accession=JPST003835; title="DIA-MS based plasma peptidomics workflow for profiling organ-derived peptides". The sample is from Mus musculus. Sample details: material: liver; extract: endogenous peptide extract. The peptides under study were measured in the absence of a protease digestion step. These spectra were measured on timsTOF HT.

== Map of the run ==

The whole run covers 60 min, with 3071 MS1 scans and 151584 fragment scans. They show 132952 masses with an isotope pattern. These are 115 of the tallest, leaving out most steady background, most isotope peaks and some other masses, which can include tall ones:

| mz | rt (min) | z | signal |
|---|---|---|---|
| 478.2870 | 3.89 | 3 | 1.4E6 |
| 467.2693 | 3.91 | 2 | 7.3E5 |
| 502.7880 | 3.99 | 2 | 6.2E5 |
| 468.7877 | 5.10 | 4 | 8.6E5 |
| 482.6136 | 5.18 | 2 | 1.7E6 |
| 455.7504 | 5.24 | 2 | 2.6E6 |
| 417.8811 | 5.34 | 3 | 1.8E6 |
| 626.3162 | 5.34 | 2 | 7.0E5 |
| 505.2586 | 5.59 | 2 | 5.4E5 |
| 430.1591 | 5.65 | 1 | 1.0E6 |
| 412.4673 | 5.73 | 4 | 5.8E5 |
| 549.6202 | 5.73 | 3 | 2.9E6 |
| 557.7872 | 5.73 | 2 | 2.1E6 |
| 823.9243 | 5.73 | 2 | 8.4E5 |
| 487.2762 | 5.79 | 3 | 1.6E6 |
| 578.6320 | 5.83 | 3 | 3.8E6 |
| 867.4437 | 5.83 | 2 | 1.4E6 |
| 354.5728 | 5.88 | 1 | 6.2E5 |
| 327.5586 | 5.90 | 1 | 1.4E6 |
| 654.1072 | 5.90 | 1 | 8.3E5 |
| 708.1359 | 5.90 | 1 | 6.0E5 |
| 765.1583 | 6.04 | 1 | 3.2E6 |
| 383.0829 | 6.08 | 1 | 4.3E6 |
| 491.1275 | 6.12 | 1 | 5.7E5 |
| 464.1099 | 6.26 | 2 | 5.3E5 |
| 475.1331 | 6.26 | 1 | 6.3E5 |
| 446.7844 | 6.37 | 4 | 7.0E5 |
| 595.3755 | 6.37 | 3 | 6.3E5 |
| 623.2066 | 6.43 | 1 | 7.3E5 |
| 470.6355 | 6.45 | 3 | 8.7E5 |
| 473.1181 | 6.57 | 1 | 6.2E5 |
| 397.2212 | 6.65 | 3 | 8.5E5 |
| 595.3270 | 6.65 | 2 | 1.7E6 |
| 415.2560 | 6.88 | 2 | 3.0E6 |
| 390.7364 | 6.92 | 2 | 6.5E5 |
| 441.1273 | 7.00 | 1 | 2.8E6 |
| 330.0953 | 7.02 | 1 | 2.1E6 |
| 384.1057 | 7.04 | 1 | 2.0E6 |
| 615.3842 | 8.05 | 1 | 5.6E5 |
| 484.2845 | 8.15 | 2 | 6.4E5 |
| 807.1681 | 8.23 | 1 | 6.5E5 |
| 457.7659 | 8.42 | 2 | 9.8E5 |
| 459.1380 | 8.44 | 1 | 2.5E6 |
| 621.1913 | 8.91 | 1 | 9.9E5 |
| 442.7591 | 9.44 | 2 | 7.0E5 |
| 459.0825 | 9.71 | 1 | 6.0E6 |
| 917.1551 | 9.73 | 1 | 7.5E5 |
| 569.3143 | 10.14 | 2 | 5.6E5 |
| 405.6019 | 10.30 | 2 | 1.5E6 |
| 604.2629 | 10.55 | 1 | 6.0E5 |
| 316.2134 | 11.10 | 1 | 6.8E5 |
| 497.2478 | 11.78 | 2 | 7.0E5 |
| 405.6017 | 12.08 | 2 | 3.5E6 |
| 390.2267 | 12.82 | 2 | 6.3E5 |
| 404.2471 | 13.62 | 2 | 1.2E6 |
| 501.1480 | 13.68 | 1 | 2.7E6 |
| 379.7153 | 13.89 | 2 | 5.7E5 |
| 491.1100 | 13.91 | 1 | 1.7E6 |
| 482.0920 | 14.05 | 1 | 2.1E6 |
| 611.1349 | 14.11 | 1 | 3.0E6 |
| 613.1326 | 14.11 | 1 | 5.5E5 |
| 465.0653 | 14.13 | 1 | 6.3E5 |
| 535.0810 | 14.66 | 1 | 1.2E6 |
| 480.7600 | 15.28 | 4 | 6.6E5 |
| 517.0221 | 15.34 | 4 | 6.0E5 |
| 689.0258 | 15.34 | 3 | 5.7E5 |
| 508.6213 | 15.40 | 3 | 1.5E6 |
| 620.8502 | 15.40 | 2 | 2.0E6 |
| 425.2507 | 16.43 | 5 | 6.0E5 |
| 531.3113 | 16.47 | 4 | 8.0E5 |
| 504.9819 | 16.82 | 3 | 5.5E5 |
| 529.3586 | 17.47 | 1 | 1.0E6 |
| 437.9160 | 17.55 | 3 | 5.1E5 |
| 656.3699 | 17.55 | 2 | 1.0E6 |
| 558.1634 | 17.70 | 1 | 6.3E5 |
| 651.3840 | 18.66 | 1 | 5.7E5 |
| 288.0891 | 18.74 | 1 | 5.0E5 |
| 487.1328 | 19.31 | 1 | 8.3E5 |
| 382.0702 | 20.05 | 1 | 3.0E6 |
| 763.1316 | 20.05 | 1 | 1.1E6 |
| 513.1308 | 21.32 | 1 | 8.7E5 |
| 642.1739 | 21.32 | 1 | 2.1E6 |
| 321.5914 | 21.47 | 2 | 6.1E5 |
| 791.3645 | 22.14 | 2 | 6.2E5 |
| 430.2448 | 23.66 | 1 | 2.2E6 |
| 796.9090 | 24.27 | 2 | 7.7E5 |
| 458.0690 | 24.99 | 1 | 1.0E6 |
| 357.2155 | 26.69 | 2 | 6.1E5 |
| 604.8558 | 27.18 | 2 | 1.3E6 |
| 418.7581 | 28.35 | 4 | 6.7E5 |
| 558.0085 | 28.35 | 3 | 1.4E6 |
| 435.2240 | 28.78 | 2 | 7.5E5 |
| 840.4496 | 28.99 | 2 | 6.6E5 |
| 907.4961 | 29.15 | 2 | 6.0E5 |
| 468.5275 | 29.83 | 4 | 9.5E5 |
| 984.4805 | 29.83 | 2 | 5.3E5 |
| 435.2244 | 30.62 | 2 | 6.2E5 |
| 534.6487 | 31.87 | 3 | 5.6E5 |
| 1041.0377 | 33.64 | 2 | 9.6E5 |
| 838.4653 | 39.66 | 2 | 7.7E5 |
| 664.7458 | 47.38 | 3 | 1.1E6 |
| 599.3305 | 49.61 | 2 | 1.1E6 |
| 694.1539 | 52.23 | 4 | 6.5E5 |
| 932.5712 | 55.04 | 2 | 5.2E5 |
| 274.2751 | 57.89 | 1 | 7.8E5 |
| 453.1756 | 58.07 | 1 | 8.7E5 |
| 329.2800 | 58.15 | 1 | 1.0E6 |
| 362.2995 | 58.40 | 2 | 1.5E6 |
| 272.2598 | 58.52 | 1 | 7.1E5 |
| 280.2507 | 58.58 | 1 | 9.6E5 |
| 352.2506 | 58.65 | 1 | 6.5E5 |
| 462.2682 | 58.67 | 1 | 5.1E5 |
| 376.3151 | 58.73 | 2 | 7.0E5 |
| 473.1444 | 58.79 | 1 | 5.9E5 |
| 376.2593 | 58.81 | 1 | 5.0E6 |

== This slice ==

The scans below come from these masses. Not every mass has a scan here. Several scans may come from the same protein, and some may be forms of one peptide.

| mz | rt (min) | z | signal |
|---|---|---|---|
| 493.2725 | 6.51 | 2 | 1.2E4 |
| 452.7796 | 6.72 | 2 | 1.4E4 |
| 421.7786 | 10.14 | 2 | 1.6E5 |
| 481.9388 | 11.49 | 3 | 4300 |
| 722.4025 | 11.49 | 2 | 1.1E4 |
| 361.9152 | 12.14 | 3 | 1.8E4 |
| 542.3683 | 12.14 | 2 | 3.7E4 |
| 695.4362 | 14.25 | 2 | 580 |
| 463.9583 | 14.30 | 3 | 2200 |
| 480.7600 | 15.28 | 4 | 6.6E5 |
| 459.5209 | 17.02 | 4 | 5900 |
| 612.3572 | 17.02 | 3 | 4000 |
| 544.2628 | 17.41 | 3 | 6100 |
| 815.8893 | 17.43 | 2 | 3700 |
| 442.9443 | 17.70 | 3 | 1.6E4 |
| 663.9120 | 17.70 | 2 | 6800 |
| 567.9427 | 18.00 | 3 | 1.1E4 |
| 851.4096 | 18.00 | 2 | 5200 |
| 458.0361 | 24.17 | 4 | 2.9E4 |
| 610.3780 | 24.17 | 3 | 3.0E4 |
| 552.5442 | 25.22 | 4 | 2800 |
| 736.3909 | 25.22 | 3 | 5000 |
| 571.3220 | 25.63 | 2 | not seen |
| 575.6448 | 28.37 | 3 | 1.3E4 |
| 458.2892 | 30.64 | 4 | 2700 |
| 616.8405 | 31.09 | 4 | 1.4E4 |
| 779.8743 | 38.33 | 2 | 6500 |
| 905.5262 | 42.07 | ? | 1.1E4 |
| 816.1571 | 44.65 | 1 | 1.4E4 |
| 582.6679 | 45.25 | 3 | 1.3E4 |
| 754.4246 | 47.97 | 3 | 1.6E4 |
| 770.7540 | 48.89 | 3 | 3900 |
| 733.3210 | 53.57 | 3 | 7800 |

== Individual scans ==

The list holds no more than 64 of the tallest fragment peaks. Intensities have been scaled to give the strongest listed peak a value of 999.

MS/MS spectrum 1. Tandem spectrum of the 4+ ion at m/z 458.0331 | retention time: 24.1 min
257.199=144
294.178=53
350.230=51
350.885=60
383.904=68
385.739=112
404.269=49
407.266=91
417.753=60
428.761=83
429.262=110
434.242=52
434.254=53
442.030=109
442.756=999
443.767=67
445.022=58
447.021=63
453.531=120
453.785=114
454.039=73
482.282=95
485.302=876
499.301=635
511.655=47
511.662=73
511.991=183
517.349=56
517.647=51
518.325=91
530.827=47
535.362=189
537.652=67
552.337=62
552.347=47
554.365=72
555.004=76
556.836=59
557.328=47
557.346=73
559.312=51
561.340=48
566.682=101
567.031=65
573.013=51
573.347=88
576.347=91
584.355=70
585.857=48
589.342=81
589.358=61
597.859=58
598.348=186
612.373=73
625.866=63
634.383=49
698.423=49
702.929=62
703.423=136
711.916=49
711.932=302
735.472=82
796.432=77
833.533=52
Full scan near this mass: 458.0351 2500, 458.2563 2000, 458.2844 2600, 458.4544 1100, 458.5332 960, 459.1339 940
Ion assignments:
m/z 257.20: internal KK
m/z 385.74: b7++
m/z 404.27: internal KKF
m/z 407.27: y3
m/z 434.24: b8-NH3++
m/z 442.76: b8++
m/z 453.53: prec-H2O++++
m/z 453.79: prec-NH3++++
m/z 454.04: prec-NH3++++ M+1
m/z 499.30: b9++
m/z 517.35: y4-H2O
m/z 517.65: b14+++
m/z 518.33: y4-NH3
m/z 535.36: y4
m/z 554.37: internal PTVKK
m/z 566.68: b15+++
m/z 584.36: b5
m/z 589.34: b11-H2O++
m/z 598.35: b11++
m/z 702.93: b13-H2O++
m/z 703.42: b13-NH3++
m/z 711.93: b13++
m/z 735.47: y6
Match: ALRSRVSNLPTVKKFL [near certain, 99%]
From: Glutathione S-transferase A3 (Gsta3, P30115)

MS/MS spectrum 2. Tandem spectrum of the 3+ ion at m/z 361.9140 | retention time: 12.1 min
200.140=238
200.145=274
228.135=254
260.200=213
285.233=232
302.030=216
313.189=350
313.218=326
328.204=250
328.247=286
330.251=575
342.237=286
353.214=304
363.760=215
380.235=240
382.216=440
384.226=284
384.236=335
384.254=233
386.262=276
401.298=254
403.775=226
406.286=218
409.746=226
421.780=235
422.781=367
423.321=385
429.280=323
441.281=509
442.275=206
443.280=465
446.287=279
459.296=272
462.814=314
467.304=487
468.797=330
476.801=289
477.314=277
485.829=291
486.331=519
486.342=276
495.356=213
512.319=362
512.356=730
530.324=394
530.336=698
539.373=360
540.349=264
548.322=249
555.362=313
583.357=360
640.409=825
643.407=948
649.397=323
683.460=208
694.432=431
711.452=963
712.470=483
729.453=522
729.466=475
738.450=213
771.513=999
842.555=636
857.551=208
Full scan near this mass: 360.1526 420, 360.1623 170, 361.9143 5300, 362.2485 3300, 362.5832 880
Ion assignments:
m/z 260.20: y2
m/z 285.23: a3
m/z 313.19: internal LAQ
m/z 384.23: internal LAQA
m/z 386.26: y7++
m/z 403.78: b8-H2O++
m/z 421.78: y8++
m/z 442.28: y4-NH3
m/z 459.30: y4
m/z 477.31: y9-NH3++
m/z 485.83: y9++
m/z 530.34: y5
m/z 771.51: y7
m/z 842.56: y8
Match: LKAKLAQAKL [near certain, 99%]
From: Isocitrate dehydrogenase [NADP] cytoplasmic (Idh1, O88844)

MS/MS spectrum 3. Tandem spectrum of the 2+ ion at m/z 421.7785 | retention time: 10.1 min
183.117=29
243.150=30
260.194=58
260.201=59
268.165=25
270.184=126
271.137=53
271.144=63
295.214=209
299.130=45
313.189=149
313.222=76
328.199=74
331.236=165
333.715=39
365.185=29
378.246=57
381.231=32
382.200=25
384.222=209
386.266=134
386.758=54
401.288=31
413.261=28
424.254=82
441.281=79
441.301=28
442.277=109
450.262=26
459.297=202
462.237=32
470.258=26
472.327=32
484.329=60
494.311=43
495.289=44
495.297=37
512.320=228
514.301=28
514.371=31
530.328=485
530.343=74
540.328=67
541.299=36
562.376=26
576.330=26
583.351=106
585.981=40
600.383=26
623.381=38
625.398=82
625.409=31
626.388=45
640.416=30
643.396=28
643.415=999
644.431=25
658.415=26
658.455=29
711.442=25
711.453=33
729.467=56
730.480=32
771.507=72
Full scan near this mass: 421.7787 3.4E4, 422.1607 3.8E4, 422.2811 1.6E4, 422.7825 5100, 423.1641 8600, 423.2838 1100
Against scan 2, the neutral mass is about 241.18 Da lighter. Recurring here: scan 2's y2, y4, y5 and y7.
Ion assignments:
m/z 260.19: y2
m/z 271.14: internal AQA
m/z 295.21: b3-H2O
m/z 313.19: internal LAQ
m/z 313.22: b3
m/z 328.20: internal QAK
m/z 331.24: y3
m/z 384.22: internal LAQA
m/z 413.26: prec-NH3++
m/z 441.28: y4-H2O
m/z 459.30: y4
m/z 494.31: b5-H2O
m/z 495.29: b5-NH3
m/z 512.32: b5
m/z 530.33: y5
m/z 583.35: b6
m/z 626.39: y6-NH3
m/z 643.42: y6
m/z 711.45: b7
m/z 771.51: y7
Match: AKLAQAKL [near certain, 99%]
From: Isocitrate dehydrogenase [NADP] cytoplasmic (Idh1, O88844)

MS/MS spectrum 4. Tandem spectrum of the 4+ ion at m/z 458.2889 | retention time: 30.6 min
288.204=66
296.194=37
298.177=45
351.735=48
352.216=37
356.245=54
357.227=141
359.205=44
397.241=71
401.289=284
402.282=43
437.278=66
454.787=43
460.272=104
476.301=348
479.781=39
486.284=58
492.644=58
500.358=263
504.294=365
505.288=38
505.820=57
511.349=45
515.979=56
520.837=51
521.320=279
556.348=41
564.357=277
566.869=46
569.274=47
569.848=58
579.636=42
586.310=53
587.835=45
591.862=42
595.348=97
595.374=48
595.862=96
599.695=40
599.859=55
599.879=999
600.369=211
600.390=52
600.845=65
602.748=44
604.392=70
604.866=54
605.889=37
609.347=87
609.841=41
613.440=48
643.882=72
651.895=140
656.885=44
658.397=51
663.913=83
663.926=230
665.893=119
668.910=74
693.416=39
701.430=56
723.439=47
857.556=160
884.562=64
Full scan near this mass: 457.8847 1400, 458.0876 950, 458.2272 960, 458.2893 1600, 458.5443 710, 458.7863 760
Ion assignments:
m/z 288.20: y2
m/z 352.22: b6++
m/z 357.23: b3
m/z 401.29: y3
m/z 476.30: a4
m/z 486.28: b4-H2O
m/z 500.36: y4
m/z 504.29: b4
m/z 564.36: y9++
m/z 599.88: y10++
m/z 600.85: b10-NH3++
m/z 609.35: b10++
m/z 613.44: y5
m/z 656.89: b11-H2O++
m/z 663.93: y11++
m/z 665.89: b11++
m/z 857.56: y7
Match: RVTFKANRPFLVLIR [near certain, 99%]
From: Antithrombin-III (Serpinc1, P32261)

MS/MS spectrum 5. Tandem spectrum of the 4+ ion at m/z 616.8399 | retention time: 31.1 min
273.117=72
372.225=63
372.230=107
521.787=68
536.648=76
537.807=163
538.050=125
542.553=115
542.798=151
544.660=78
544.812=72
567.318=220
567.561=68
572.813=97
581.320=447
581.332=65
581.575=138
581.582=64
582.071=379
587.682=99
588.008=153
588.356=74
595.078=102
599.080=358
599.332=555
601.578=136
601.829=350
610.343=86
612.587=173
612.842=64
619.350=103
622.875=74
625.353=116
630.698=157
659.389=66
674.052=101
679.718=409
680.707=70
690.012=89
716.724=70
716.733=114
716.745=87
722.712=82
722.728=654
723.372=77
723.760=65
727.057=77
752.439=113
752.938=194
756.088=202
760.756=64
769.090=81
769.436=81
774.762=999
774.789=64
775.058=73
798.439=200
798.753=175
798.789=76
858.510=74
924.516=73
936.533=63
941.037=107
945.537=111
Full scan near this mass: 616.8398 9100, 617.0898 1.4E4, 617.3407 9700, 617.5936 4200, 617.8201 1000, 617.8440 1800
Ion assignments:
m/z 372.23: y6++
m/z 544.66: y13+++
m/z 581.32: y19++++
m/z 581.58: y19++++ M+1
m/z 587.68: y14+++
m/z 599.08: y20++++
m/z 599.33: y20++++ M+1
m/z 612.59: prec-NH3++++
m/z 612.84: prec-NH3++++ M+1
m/z 630.70: y15+++
m/z 679.72: y16+++
m/z 722.73: y17+++
m/z 752.44: y12++
m/z 752.94: y12++ M+1
m/z 774.76: y19+++
m/z 798.44: y20+++
m/z 936.53: y15-H2O++
m/z 945.54: y15++
Match: AAGVEFEEKFLKTRDDLARLR [very likely, 90%]
From: Glutathione S-transferase A3 (Gsta3, P30115)

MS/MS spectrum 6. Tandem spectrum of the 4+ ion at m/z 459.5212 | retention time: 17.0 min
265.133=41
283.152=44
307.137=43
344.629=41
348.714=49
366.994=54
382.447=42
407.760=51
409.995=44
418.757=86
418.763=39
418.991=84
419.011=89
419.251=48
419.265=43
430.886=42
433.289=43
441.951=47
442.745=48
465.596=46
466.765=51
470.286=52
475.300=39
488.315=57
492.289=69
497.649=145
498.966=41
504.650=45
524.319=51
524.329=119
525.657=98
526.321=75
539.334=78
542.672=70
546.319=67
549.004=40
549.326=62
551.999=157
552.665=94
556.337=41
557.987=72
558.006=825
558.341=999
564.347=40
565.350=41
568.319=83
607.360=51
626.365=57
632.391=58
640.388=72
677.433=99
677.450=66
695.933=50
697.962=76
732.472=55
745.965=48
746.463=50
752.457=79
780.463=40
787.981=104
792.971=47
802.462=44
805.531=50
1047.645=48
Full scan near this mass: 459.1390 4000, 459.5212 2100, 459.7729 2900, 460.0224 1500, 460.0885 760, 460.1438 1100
Ion assignments:
m/z 418.76: y15++++
m/z 419.01: y15++++ M+1
m/z 419.27: y15++++ M+2
m/z 475.30: y8++
m/z 525.66: y14+++
m/z 539.33: internal PANKK
m/z 552.00: b15+++
m/z 558.01: y15+++
m/z 558.34: y10-H2O++
m/z 564.35: y4
m/z 626.37: internal PANKKS
m/z 677.43: y5
m/z 752.46: y13++
m/z 787.98: y14++
m/z 805.53: y6
Match: YPANKKSPSGKLRLLY [near certain, 99%]
From: Fructose-1,6-bisphosphatase 1 (Fbp1, Q9QXD6)

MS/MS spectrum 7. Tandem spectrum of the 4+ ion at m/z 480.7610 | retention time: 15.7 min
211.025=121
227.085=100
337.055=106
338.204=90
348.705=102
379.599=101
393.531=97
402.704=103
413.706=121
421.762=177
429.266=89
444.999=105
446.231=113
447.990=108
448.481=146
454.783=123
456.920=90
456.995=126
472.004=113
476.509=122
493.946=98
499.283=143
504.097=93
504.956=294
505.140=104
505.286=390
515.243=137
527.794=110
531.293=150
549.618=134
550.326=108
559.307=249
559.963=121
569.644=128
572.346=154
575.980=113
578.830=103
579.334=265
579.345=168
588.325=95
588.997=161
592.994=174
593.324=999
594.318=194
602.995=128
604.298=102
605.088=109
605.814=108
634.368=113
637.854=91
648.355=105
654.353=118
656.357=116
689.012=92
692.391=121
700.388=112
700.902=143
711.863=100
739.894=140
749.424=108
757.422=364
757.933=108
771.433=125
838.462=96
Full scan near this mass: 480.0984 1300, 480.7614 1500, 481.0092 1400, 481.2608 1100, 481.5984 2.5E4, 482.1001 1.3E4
Ion assignments: no ion series assigned
Match: unidentified

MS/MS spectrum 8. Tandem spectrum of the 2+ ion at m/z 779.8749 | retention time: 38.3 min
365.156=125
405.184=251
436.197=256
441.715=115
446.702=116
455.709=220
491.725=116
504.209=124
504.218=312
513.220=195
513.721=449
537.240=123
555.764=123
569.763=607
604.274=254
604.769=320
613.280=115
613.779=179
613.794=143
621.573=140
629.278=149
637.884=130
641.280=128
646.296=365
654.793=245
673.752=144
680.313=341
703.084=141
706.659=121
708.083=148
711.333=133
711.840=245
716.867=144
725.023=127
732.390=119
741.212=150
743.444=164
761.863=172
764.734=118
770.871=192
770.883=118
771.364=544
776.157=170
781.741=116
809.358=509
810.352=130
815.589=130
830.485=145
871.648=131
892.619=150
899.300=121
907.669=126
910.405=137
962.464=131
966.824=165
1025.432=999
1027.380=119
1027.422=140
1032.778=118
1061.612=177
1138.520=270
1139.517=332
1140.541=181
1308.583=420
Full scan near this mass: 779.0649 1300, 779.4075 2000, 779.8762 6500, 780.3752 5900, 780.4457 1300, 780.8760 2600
Ion assignments:
m/z 365.16: b3
m/z 405.18: b7++
m/z 436.20: b4
m/z 446.70: b8-H2O++
m/z 455.71: b8++
m/z 504.22: b9-H2O++
m/z 513.22: b9++
m/z 569.76: b10++
m/z 604.27: b11-H2O++
m/z 604.77: b11-NH3++
m/z 613.28: b11++
m/z 654.79: b12-H2O++
m/z 680.31: b6
m/z 711.33: b13-H2O++
m/z 711.84: b13-NH3++
m/z 770.87: prec-H2O++
m/z 771.36: prec-NH3++
m/z 809.36: b7
m/z 910.41: b8
m/z 1025.43: b9
m/z 1138.52: b10
m/z 1139.52: b10 M+1
m/z 1308.58: b12-H2O
Match: (ac)-ANHAPFETDISTLT [near certain, 99%]
From: Fructose-1,6-bisphosphatase 1 (Fbp1, Q9QXD6)

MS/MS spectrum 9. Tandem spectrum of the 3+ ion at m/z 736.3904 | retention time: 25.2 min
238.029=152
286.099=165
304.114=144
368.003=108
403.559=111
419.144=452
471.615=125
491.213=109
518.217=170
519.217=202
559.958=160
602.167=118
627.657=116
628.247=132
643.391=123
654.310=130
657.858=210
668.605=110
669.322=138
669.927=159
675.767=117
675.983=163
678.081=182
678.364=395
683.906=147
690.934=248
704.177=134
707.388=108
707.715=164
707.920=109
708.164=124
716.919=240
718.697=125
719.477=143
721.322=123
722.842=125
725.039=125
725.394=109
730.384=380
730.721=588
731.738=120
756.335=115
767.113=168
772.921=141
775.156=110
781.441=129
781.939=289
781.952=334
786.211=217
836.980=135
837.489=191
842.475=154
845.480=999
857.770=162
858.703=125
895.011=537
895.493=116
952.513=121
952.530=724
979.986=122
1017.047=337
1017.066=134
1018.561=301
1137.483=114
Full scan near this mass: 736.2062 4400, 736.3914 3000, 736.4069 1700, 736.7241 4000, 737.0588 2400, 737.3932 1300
Ion assignments:
m/z 286.10: b3-H2O
m/z 304.11: b3
m/z 419.14: b4
m/z 518.22: b5
m/z 628.25: b6-H2O
m/z 643.39: y10++
m/z 678.36: y16+++
m/z 707.92: y11-H2O++
m/z 716.92: y11++
m/z 730.38: prec-H2O+++
m/z 730.72: prec-NH3+++
m/z 772.92: y12-NH3++
m/z 781.44: y12++
m/z 845.48: y13++
m/z 895.01: y14++
m/z 952.53: y15++
m/z 1017.05: y16++
Match: SSEDVQEFLEIYRKHKAK [very likely, 90%]
From: Fructose-1,6-bisphosphatase 1 (Fbp1, Q9QXD6)

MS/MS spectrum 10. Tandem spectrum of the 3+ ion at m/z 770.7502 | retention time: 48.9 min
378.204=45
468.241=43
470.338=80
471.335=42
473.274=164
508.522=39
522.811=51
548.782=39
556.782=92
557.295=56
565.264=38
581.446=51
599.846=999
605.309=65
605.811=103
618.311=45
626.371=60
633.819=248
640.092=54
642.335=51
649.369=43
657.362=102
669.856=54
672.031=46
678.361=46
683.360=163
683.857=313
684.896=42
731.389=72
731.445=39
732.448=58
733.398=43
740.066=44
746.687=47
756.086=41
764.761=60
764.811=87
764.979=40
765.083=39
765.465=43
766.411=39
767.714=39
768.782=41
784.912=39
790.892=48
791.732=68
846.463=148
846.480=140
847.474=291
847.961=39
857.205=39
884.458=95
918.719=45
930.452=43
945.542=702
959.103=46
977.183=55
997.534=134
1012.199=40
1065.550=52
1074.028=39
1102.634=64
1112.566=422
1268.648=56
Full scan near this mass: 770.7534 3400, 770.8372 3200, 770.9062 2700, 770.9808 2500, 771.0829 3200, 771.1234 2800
Ion assignments:
m/z 378.20: b6++
m/z 470.34: y4
m/z 473.27: y8++
m/z 522.81: y9++
m/z 556.78: b9++
m/z 599.85: y11++
m/z 605.31: b10++
m/z 626.37: b5
m/z 633.82: b11++
m/z 657.36: y12++
m/z 683.36: b12++
m/z 731.45: y6
m/z 764.76: prec-H2O+++
m/z 765.08: prec-NH3+++
m/z 846.48: y7
m/z 884.46: b7
m/z 945.54: y8
m/z 997.53: b8
m/z 1112.57: b9
Match: LLYHVEELDPGVVDNFPLLK [near certain, 99%]
From: Glutathione S-transferase A3 (Gsta3, P30115)

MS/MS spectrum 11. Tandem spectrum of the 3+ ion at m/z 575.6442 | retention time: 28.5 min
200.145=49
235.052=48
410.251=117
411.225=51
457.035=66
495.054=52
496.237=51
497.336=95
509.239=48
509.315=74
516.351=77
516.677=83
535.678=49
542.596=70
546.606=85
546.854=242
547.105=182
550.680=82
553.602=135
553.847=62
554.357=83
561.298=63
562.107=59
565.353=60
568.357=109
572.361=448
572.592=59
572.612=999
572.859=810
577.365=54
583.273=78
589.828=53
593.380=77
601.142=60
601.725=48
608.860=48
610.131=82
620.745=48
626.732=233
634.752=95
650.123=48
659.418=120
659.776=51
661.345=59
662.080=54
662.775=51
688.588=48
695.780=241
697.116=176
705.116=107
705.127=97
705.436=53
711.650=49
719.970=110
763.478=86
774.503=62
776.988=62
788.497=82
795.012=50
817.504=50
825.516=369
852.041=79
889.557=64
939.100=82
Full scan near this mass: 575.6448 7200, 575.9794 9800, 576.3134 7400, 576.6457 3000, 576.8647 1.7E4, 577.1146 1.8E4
Ion assignments: no ion series assigned
Match: none found

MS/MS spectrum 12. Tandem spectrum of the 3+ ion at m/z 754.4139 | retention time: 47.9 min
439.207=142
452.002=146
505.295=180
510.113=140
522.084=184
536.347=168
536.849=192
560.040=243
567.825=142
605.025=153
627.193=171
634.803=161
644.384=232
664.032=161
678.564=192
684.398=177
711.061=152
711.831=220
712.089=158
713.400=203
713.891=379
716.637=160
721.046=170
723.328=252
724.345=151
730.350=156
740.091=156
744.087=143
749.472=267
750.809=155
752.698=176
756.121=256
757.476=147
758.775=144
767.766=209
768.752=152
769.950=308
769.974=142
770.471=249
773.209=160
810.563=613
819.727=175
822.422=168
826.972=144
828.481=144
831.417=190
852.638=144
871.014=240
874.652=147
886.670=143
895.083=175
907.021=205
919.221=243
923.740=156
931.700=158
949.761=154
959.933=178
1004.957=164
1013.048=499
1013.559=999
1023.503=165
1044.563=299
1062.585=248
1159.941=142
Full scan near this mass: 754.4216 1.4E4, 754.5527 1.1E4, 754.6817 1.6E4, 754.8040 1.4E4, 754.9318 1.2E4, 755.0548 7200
Ion assignments:
m/z 439.21: b8++
m/z 536.35: y9++
m/z 536.85: y9++ M+1
m/z 684.40: y12-NH3++
m/z 723.33: b6
m/z 769.95: y14++
m/z 810.56: y7
m/z 822.42: b15-H2O++
m/z 831.42: b15++
m/z 1013.05: y18++
m/z 1062.59: y19++
Match: HVEELDPGVVDNFPLLKALR [very likely, 90%]
From: Glutathione S-transferase A3 (Gsta3, P30115)

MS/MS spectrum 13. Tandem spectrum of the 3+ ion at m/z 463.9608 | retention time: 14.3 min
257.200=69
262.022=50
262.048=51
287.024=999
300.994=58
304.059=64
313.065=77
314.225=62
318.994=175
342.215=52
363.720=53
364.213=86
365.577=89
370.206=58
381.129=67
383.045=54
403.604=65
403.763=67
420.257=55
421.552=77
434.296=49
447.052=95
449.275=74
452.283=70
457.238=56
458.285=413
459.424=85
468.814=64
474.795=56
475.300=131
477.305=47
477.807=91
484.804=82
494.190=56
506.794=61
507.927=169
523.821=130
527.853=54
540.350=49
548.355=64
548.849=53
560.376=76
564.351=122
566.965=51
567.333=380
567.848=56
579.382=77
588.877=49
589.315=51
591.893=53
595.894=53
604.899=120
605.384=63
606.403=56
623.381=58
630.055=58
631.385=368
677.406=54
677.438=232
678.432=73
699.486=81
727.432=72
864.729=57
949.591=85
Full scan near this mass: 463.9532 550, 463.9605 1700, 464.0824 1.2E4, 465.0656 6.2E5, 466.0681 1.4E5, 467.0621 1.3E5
Compared with scan 6, this peptide measures about 445.20 Da lighter. Recurring here: scan 6's y4, y5 and y8++.
Ion assignments:
m/z 257.20: b2
m/z 458.29: prec-NH3+++
m/z 475.30: y8++
m/z 523.82: y9++
m/z 548.36: b10++
m/z 564.35: y4
m/z 567.33: y10++
m/z 595.89: b11-H2O++
m/z 604.90: b11++
m/z 631.39: y11++
m/z 677.44: y5
m/z 949.59: y8
Match: KKSPSGKLRLLY [near certain, 99%]
From: Fructose-1,6-bisphosphatase 1 (Fbp1, Q9QXD6)

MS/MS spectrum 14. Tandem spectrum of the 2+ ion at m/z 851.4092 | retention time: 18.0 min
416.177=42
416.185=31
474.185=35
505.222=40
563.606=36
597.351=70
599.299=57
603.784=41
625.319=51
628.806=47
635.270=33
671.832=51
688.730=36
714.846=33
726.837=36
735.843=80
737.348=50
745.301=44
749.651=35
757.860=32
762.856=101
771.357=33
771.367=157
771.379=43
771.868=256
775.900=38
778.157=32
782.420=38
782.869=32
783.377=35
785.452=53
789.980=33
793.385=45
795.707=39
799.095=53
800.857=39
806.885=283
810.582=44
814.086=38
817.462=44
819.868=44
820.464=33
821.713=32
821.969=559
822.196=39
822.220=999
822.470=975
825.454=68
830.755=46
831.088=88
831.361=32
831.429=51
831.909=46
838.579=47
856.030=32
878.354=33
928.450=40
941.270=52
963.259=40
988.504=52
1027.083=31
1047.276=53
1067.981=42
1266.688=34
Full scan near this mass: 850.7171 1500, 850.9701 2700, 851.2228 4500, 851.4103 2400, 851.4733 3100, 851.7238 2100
Ion assignments:
m/z 505.22: y6
m/z 597.35: b5
m/z 599.30: b10++
m/z 726.84: b13-H2O++
m/z 735.84: b13++
m/z 745.30: y8-H2O
m/z 762.86: b14-NH3++
m/z 771.37: b14++
m/z 771.87: b14++ M+1
m/z 782.87: y15++
m/z 783.38: y15++ M+1
m/z 806.89: b15++
m/z 825.45: b7
Match: HKAFLEVNEEGSEAAA [very likely, 90%]
From: Antithrombin-III (Serpinc1, P32261)

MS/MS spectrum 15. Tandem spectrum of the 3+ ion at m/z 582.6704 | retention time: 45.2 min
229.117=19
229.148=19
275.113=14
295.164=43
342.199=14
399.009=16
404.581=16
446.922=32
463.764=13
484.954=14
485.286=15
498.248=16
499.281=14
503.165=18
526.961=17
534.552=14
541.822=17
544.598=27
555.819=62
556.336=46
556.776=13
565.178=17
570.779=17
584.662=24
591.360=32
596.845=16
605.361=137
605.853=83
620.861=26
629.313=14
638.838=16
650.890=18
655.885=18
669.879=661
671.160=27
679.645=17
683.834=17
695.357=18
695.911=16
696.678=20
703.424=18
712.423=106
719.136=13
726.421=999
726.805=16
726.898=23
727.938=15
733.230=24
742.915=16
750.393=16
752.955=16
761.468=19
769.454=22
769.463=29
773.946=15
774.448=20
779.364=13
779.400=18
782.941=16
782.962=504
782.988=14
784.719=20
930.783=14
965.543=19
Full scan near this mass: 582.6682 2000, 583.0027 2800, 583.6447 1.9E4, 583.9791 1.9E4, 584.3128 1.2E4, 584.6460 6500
Ion assignments:
m/z 229.12: internal DI
m/z 295.16: y2
m/z 463.76: b8++
m/z 499.28: b9++
m/z 555.82: b10++
m/z 596.85: b11-NH3++
m/z 605.36: b11++
m/z 669.88: b12++
m/z 726.42: b13++
m/z 773.95: b14-H2O++
m/z 774.45: b14-NH3++
m/z 782.96: b14++
Match: NRLSRADIALVELLY [near certain, 99%]
From: Glutathione S-transferase A3 (Gsta3, P30115)

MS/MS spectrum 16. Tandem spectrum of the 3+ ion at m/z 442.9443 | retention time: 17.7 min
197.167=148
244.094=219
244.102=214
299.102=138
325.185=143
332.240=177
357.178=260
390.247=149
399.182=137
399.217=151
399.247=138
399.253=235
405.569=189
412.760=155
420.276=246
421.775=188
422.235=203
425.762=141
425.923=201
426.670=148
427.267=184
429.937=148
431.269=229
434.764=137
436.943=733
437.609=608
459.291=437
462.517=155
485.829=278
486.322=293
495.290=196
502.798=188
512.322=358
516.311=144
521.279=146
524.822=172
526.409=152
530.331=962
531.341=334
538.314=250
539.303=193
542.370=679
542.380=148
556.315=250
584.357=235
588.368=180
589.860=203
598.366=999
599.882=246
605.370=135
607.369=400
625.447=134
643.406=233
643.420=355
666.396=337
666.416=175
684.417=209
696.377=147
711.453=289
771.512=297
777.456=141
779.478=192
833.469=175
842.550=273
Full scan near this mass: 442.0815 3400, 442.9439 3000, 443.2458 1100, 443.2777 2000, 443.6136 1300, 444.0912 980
Compared with scan 2, this peptide measures about 243.09 Da heavier. Shared peaks include scan 2's y4, y5, y7, y8, y8++ and y9++.
Ion assignments:
m/z 244.09: b2
m/z 357.18: b3
m/z 390.25: b7-H2O++
m/z 399.25: b7++
m/z 421.78: y8++
m/z 425.76: b8-H2O++
m/z 427.27: internal NLKA
m/z 434.76: b8++
m/z 436.94: prec-H2O+++
m/z 459.29: y4
m/z 485.83: y9++
m/z 530.33: y5
m/z 542.37: y10++
m/z 556.32: b5
m/z 598.37: b11++
m/z 643.42: y6
m/z 666.40: b6-H2O
m/z 684.42: b6
m/z 771.51: y7
m/z 779.48: b7-H2O
m/z 842.55: y8
Match: ENLKAKLAQAKL [near certain, 99%]
From: Isocitrate dehydrogenase [NADP] cytoplasmic (Idh1, O88844)

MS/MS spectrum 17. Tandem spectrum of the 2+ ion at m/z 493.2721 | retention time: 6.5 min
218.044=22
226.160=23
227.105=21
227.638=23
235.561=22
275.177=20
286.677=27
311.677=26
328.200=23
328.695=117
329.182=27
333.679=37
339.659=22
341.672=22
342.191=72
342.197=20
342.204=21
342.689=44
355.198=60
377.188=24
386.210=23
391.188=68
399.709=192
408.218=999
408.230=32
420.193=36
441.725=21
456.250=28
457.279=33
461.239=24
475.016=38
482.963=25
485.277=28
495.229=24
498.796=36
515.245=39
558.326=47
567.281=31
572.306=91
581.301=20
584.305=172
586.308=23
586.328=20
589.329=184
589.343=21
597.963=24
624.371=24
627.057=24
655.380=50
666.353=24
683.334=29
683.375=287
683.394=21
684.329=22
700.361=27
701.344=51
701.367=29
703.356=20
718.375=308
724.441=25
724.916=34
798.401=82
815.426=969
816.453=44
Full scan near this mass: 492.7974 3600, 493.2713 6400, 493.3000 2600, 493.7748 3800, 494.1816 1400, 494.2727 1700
Ion assignments:
m/z 227.11: internal PE
m/z 329.18: internal TQV
m/z 355.20: internal PEK
m/z 399.71: y7-NH3++
m/z 408.22: y7++
m/z 456.25: internal PEKT
m/z 457.28: internal KTQV
m/z 461.24: y4
m/z 572.31: y5-NH3
m/z 584.31: internal PEKTQ
m/z 589.33: y5
m/z 683.38: internal PEKTQV
m/z 700.36: y6-H2O
m/z 701.34: y6-NH3
m/z 718.38: y6
m/z 798.40: y7-NH3
m/z 815.43: y7
Match: AVPEKTQVN [very likely, 90%]

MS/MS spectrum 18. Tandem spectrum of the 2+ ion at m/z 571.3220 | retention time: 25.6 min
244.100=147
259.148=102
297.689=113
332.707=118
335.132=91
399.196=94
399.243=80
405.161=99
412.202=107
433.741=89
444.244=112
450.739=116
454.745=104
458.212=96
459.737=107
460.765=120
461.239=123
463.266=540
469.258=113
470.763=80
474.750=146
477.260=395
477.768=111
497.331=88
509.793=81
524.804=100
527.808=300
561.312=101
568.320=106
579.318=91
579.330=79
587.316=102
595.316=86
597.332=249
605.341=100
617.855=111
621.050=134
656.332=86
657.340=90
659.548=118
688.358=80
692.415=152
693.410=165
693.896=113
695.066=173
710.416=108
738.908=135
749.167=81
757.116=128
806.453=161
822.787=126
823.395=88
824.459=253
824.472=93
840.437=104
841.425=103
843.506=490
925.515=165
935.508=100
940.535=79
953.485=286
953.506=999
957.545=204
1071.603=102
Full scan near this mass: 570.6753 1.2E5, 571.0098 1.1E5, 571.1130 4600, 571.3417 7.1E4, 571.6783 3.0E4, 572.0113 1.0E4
Ion assignments:
m/z 412.20: b8-NH3++
m/z 470.76: y9-NH3++
m/z 477.26: b9++
m/z 524.80: b10-H2O++
m/z 527.81: y10++
m/z 823.40: b8-NH3
m/z 840.44: b8
m/z 843.51: y8
m/z 925.52: a9
m/z 935.51: b9-H2O
m/z 940.54: y9-NH3
m/z 953.51: b9
m/z 957.55: y9
Match: SPNGTIRNILG [near certain, 99%]
From: Isocitrate dehydrogenase [NADP] cytoplasmic (Idh1, O88844) (or a close relative)

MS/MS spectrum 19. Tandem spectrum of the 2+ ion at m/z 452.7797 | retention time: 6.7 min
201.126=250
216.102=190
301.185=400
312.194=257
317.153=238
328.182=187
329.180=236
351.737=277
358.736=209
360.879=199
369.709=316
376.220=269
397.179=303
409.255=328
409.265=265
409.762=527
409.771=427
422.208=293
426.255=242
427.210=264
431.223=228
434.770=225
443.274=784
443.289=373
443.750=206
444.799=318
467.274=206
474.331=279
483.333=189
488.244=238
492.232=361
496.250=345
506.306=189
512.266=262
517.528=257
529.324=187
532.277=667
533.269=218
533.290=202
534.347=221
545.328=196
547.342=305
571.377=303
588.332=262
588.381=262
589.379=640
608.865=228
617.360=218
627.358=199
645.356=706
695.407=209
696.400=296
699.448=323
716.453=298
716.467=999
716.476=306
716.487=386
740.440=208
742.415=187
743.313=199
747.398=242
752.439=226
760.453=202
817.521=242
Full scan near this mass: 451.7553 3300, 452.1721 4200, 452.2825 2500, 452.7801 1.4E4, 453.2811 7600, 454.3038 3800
Ion assignments:
m/z 358.74: y6++
m/z 409.27: y7++
m/z 431.22: b4
m/z 474.33: y4
m/z 532.28: b5
m/z 588.38: y5
m/z 617.36: a6
m/z 627.36: b6-H2O
m/z 645.36: b6
m/z 699.45: y6-NH3
m/z 716.47: y6
m/z 740.44: b7-H2O
m/z 817.52: y7
Match: STKNTILK [near certain, 99%]
From: Isocitrate dehydrogenase [NADP] cytoplasmic (Idh1, O88844) (or a close relative)

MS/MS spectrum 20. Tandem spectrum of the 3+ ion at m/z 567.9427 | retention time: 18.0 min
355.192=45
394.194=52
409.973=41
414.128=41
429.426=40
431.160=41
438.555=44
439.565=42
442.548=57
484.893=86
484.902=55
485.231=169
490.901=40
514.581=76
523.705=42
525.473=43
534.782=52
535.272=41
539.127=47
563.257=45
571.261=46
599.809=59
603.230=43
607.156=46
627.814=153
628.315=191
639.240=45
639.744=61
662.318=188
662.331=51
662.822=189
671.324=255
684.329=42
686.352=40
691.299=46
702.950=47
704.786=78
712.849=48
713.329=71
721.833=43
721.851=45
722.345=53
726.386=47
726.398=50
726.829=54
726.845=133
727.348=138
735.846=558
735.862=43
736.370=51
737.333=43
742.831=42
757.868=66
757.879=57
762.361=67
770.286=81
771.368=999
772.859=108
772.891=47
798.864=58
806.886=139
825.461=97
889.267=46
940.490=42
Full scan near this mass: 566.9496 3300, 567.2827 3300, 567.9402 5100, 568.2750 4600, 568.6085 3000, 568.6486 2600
The same neutral mass as scan 14, in a different charge state and at about the same time. The peaks in common include scan 14's b7, b13++, b14++ and b15++.
Ion assignments:
m/z 355.19: b6-NH3++
m/z 534.78: b9++
m/z 627.81: b11++
m/z 628.32: b11++ M+1
m/z 662.32: b12-H2O++
m/z 662.82: b12-NH3++
m/z 671.32: b12++
m/z 726.40: b6
m/z 726.85: b13-H2O++
m/z 727.35: b13-NH3++
m/z 735.85: b13++
m/z 762.36: b14-H2O++
m/z 771.37: b14++
m/z 806.89: b15++
m/z 825.46: b7
Match: HKAFLEVNEEGSEAAA [near certain, 99%]
From: Antithrombin-III (Serpinc1, P32261)

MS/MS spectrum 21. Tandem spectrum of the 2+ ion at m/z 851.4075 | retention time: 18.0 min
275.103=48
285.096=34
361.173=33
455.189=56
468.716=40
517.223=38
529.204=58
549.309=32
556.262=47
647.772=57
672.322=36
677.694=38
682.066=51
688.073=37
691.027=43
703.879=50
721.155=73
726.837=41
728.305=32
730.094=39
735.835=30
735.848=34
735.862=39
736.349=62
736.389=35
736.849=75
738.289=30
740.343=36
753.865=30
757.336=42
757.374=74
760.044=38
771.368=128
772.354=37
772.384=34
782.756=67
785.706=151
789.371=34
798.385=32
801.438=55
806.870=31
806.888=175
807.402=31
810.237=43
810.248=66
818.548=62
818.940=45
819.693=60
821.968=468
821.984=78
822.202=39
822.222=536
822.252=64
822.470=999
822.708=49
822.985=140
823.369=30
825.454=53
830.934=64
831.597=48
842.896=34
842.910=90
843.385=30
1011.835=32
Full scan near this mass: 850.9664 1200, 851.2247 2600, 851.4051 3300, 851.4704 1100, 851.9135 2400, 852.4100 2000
Same precursor as scan 14 and at about the same time. Recurring here: scan 14's b13++, b14++ and b15++.
Ion assignments:
m/z 361.17: y4
m/z 726.84: b13-H2O++
m/z 735.85: b13++
m/z 771.37: b14++
m/z 806.89: b15++
m/z 842.90: prec-NH3++
Match: HKAFLEVNEEGSEAAA [very likely, 90%]
From: Antithrombin-III (Serpinc1, P32261)

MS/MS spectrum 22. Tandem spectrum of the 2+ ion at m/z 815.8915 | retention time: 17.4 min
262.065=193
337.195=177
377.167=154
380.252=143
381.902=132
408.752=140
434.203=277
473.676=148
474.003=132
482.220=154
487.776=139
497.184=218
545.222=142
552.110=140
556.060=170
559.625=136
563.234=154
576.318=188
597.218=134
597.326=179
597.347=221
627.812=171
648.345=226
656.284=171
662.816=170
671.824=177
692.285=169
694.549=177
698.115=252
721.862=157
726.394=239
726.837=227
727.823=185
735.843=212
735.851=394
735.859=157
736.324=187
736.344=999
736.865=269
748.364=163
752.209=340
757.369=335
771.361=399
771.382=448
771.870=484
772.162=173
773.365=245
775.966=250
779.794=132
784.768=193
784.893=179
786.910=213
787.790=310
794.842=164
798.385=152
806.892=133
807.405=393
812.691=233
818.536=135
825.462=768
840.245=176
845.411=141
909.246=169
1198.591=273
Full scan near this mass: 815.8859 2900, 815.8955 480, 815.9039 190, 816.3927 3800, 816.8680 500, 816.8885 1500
Compared with scan 14, this peptide measures about 71.04 Da lighter. Recurring here: that scan's b5, b7, b13++ and b14++.
Ion assignments:
m/z 337.20: b3
m/z 377.17: y4
m/z 545.22: y6-H2O
m/z 563.23: y6
m/z 597.35: b5
m/z 627.81: b11++
m/z 662.82: b12-NH3++
m/z 692.29: y7
m/z 726.39: b6
m/z 726.84: b13-H2O++
m/z 735.84: b13++
m/z 771.36: b14++
m/z 806.89: prec-H2O++
m/z 825.46: b7
Match: HKAFLEVNEEGSEAA [near certain, 99%]
From: Antithrombin-III (Serpinc1, P32261)

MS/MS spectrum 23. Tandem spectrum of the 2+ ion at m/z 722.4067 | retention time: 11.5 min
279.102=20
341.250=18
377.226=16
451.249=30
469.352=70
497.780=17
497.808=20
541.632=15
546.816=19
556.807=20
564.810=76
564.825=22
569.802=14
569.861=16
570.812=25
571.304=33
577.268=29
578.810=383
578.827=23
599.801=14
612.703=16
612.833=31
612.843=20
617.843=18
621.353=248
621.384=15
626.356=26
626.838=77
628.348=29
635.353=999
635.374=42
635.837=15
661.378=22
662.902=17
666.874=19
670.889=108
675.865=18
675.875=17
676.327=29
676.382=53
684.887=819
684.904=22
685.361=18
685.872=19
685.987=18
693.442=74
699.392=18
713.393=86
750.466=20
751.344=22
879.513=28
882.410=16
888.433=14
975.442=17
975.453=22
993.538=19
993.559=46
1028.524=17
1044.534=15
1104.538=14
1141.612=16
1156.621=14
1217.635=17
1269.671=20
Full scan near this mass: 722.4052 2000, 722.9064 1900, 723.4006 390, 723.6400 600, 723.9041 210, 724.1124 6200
Ion assignments:
m/z 341.25: b3
m/z 451.25: y4
m/z 469.35: b4
m/z 569.80: b10-H2O++
m/z 578.81: b10++
m/z 626.36: b11-H2O++
m/z 626.84: b11-NH3++
m/z 635.35: b11++
m/z 675.88: b12-H2O++
m/z 676.33: y6-H2O
m/z 676.38: b12-NH3++
m/z 684.89: b12++
m/z 693.44: b6
m/z 713.39: prec-H2O++
m/z 750.47: b7
m/z 888.43: y8
m/z 975.45: y9
m/z 993.54: b9
m/z 1156.62: b10
Match: KVLKSHGQDYLVG [near certain, 99%]
From: Glutathione S-transferase A3 (Gsta3, P30115) (or a close relative)

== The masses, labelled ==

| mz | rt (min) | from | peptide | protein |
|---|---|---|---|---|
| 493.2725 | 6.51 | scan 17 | AVPEKTQVN | - |
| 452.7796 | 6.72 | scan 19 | STKNTILK | Idh1 (or a close relative) |
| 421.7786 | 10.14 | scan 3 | AKLAQAKL | Idh1 |
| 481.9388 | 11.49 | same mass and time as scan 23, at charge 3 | KVLKSHGQDYLVG | Gsta3 (or a close relative) |
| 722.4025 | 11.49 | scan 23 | KVLKSHGQDYLVG | Gsta3 (or a close relative) |
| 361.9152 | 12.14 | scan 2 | LKAKLAQAKL | Idh1 |
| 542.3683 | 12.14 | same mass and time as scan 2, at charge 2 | LKAKLAQAKL | Idh1 |
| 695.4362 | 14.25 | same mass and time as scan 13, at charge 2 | KKSPSGKLRLLY | Fbp1 |
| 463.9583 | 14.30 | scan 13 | KKSPSGKLRLLY | Fbp1 |
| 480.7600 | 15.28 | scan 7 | unlabelled | - |
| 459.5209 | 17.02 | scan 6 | YPANKKSPSGKLRLLY | Fbp1 |
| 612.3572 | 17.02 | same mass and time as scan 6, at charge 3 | YPANKKSPSGKLRLLY | Fbp1 |
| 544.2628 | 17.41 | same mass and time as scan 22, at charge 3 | HKAFLEVNEEGSEAA | Serpinc1 |
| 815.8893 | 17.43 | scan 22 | HKAFLEVNEEGSEAA | Serpinc1 |
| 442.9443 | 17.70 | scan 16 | ENLKAKLAQAKL | Idh1 |
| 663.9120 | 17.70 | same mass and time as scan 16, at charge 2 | ENLKAKLAQAKL | Idh1 |
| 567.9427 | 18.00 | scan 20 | HKAFLEVNEEGSEAAA | Serpinc1 |
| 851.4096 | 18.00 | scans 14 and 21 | HKAFLEVNEEGSEAAA | Serpinc1 |
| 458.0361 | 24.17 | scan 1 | ALRSRVSNLPTVKKFL | Gsta3 |
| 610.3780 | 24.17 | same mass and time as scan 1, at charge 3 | ALRSRVSNLPTVKKFL | Gsta3 |
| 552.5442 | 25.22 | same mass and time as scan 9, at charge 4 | SSEDVQEFLEIYRKHKAK | Fbp1 |
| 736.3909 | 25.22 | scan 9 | SSEDVQEFLEIYRKHKAK | Fbp1 |
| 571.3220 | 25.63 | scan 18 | SPNGTIRNILG | Idh1 (or a close relative) |
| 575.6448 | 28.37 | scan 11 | unlabelled | - |
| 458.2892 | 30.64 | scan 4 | RVTFKANRPFLVLIR | Serpinc1 |
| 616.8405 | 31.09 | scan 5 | AAGVEFEEKFLKTRDDLARLR | Gsta3 |
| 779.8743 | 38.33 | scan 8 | (ac)-ANHAPFETDISTLT | Fbp1 |
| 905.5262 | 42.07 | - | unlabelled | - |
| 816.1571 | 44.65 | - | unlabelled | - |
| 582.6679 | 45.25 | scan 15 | NRLSRADIALVELLY | Gsta3 |
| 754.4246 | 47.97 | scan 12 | HVEELDPGVVDNFPLLKALR | Gsta3 |
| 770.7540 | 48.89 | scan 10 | LLYHVEELDPGVVDNFPLLK | Gsta3 |
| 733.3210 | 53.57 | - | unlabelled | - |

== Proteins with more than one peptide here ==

- Scans 1, 5, 10, 12, 15 and 23: 6 peptides of Glutathione S-transferase A3 (Gsta3, P30115). These scans cover residues 25-45 and 138-198 of its 221 residues. 1 of the peptides could also come from a close relative.
- Scans 2, 3, 16, 18 and 19: 5 peptides of Isocitrate dehydrogenase [NADP] cytoplasmic (Idh1, O88844). These scans cover residues 94-104, 210-217 and 403-414 of its 414 residues. 2 of the peptides could also come from a close relative.
- Scans 4, 14, 20, 21 and 22: 3 peptides of Antithrombin-III (Serpinc1, P32261). These scans cover residues 402-417 and 432-446 of its 465 residues.
- Scans 6, 8, 9 and 13: 4 peptides of Fructose-1,6-bisphosphatase 1 (Fbp1, Q9QXD6). These scans cover residues 2-15, 265-280 and 321-338 of its 338 residues.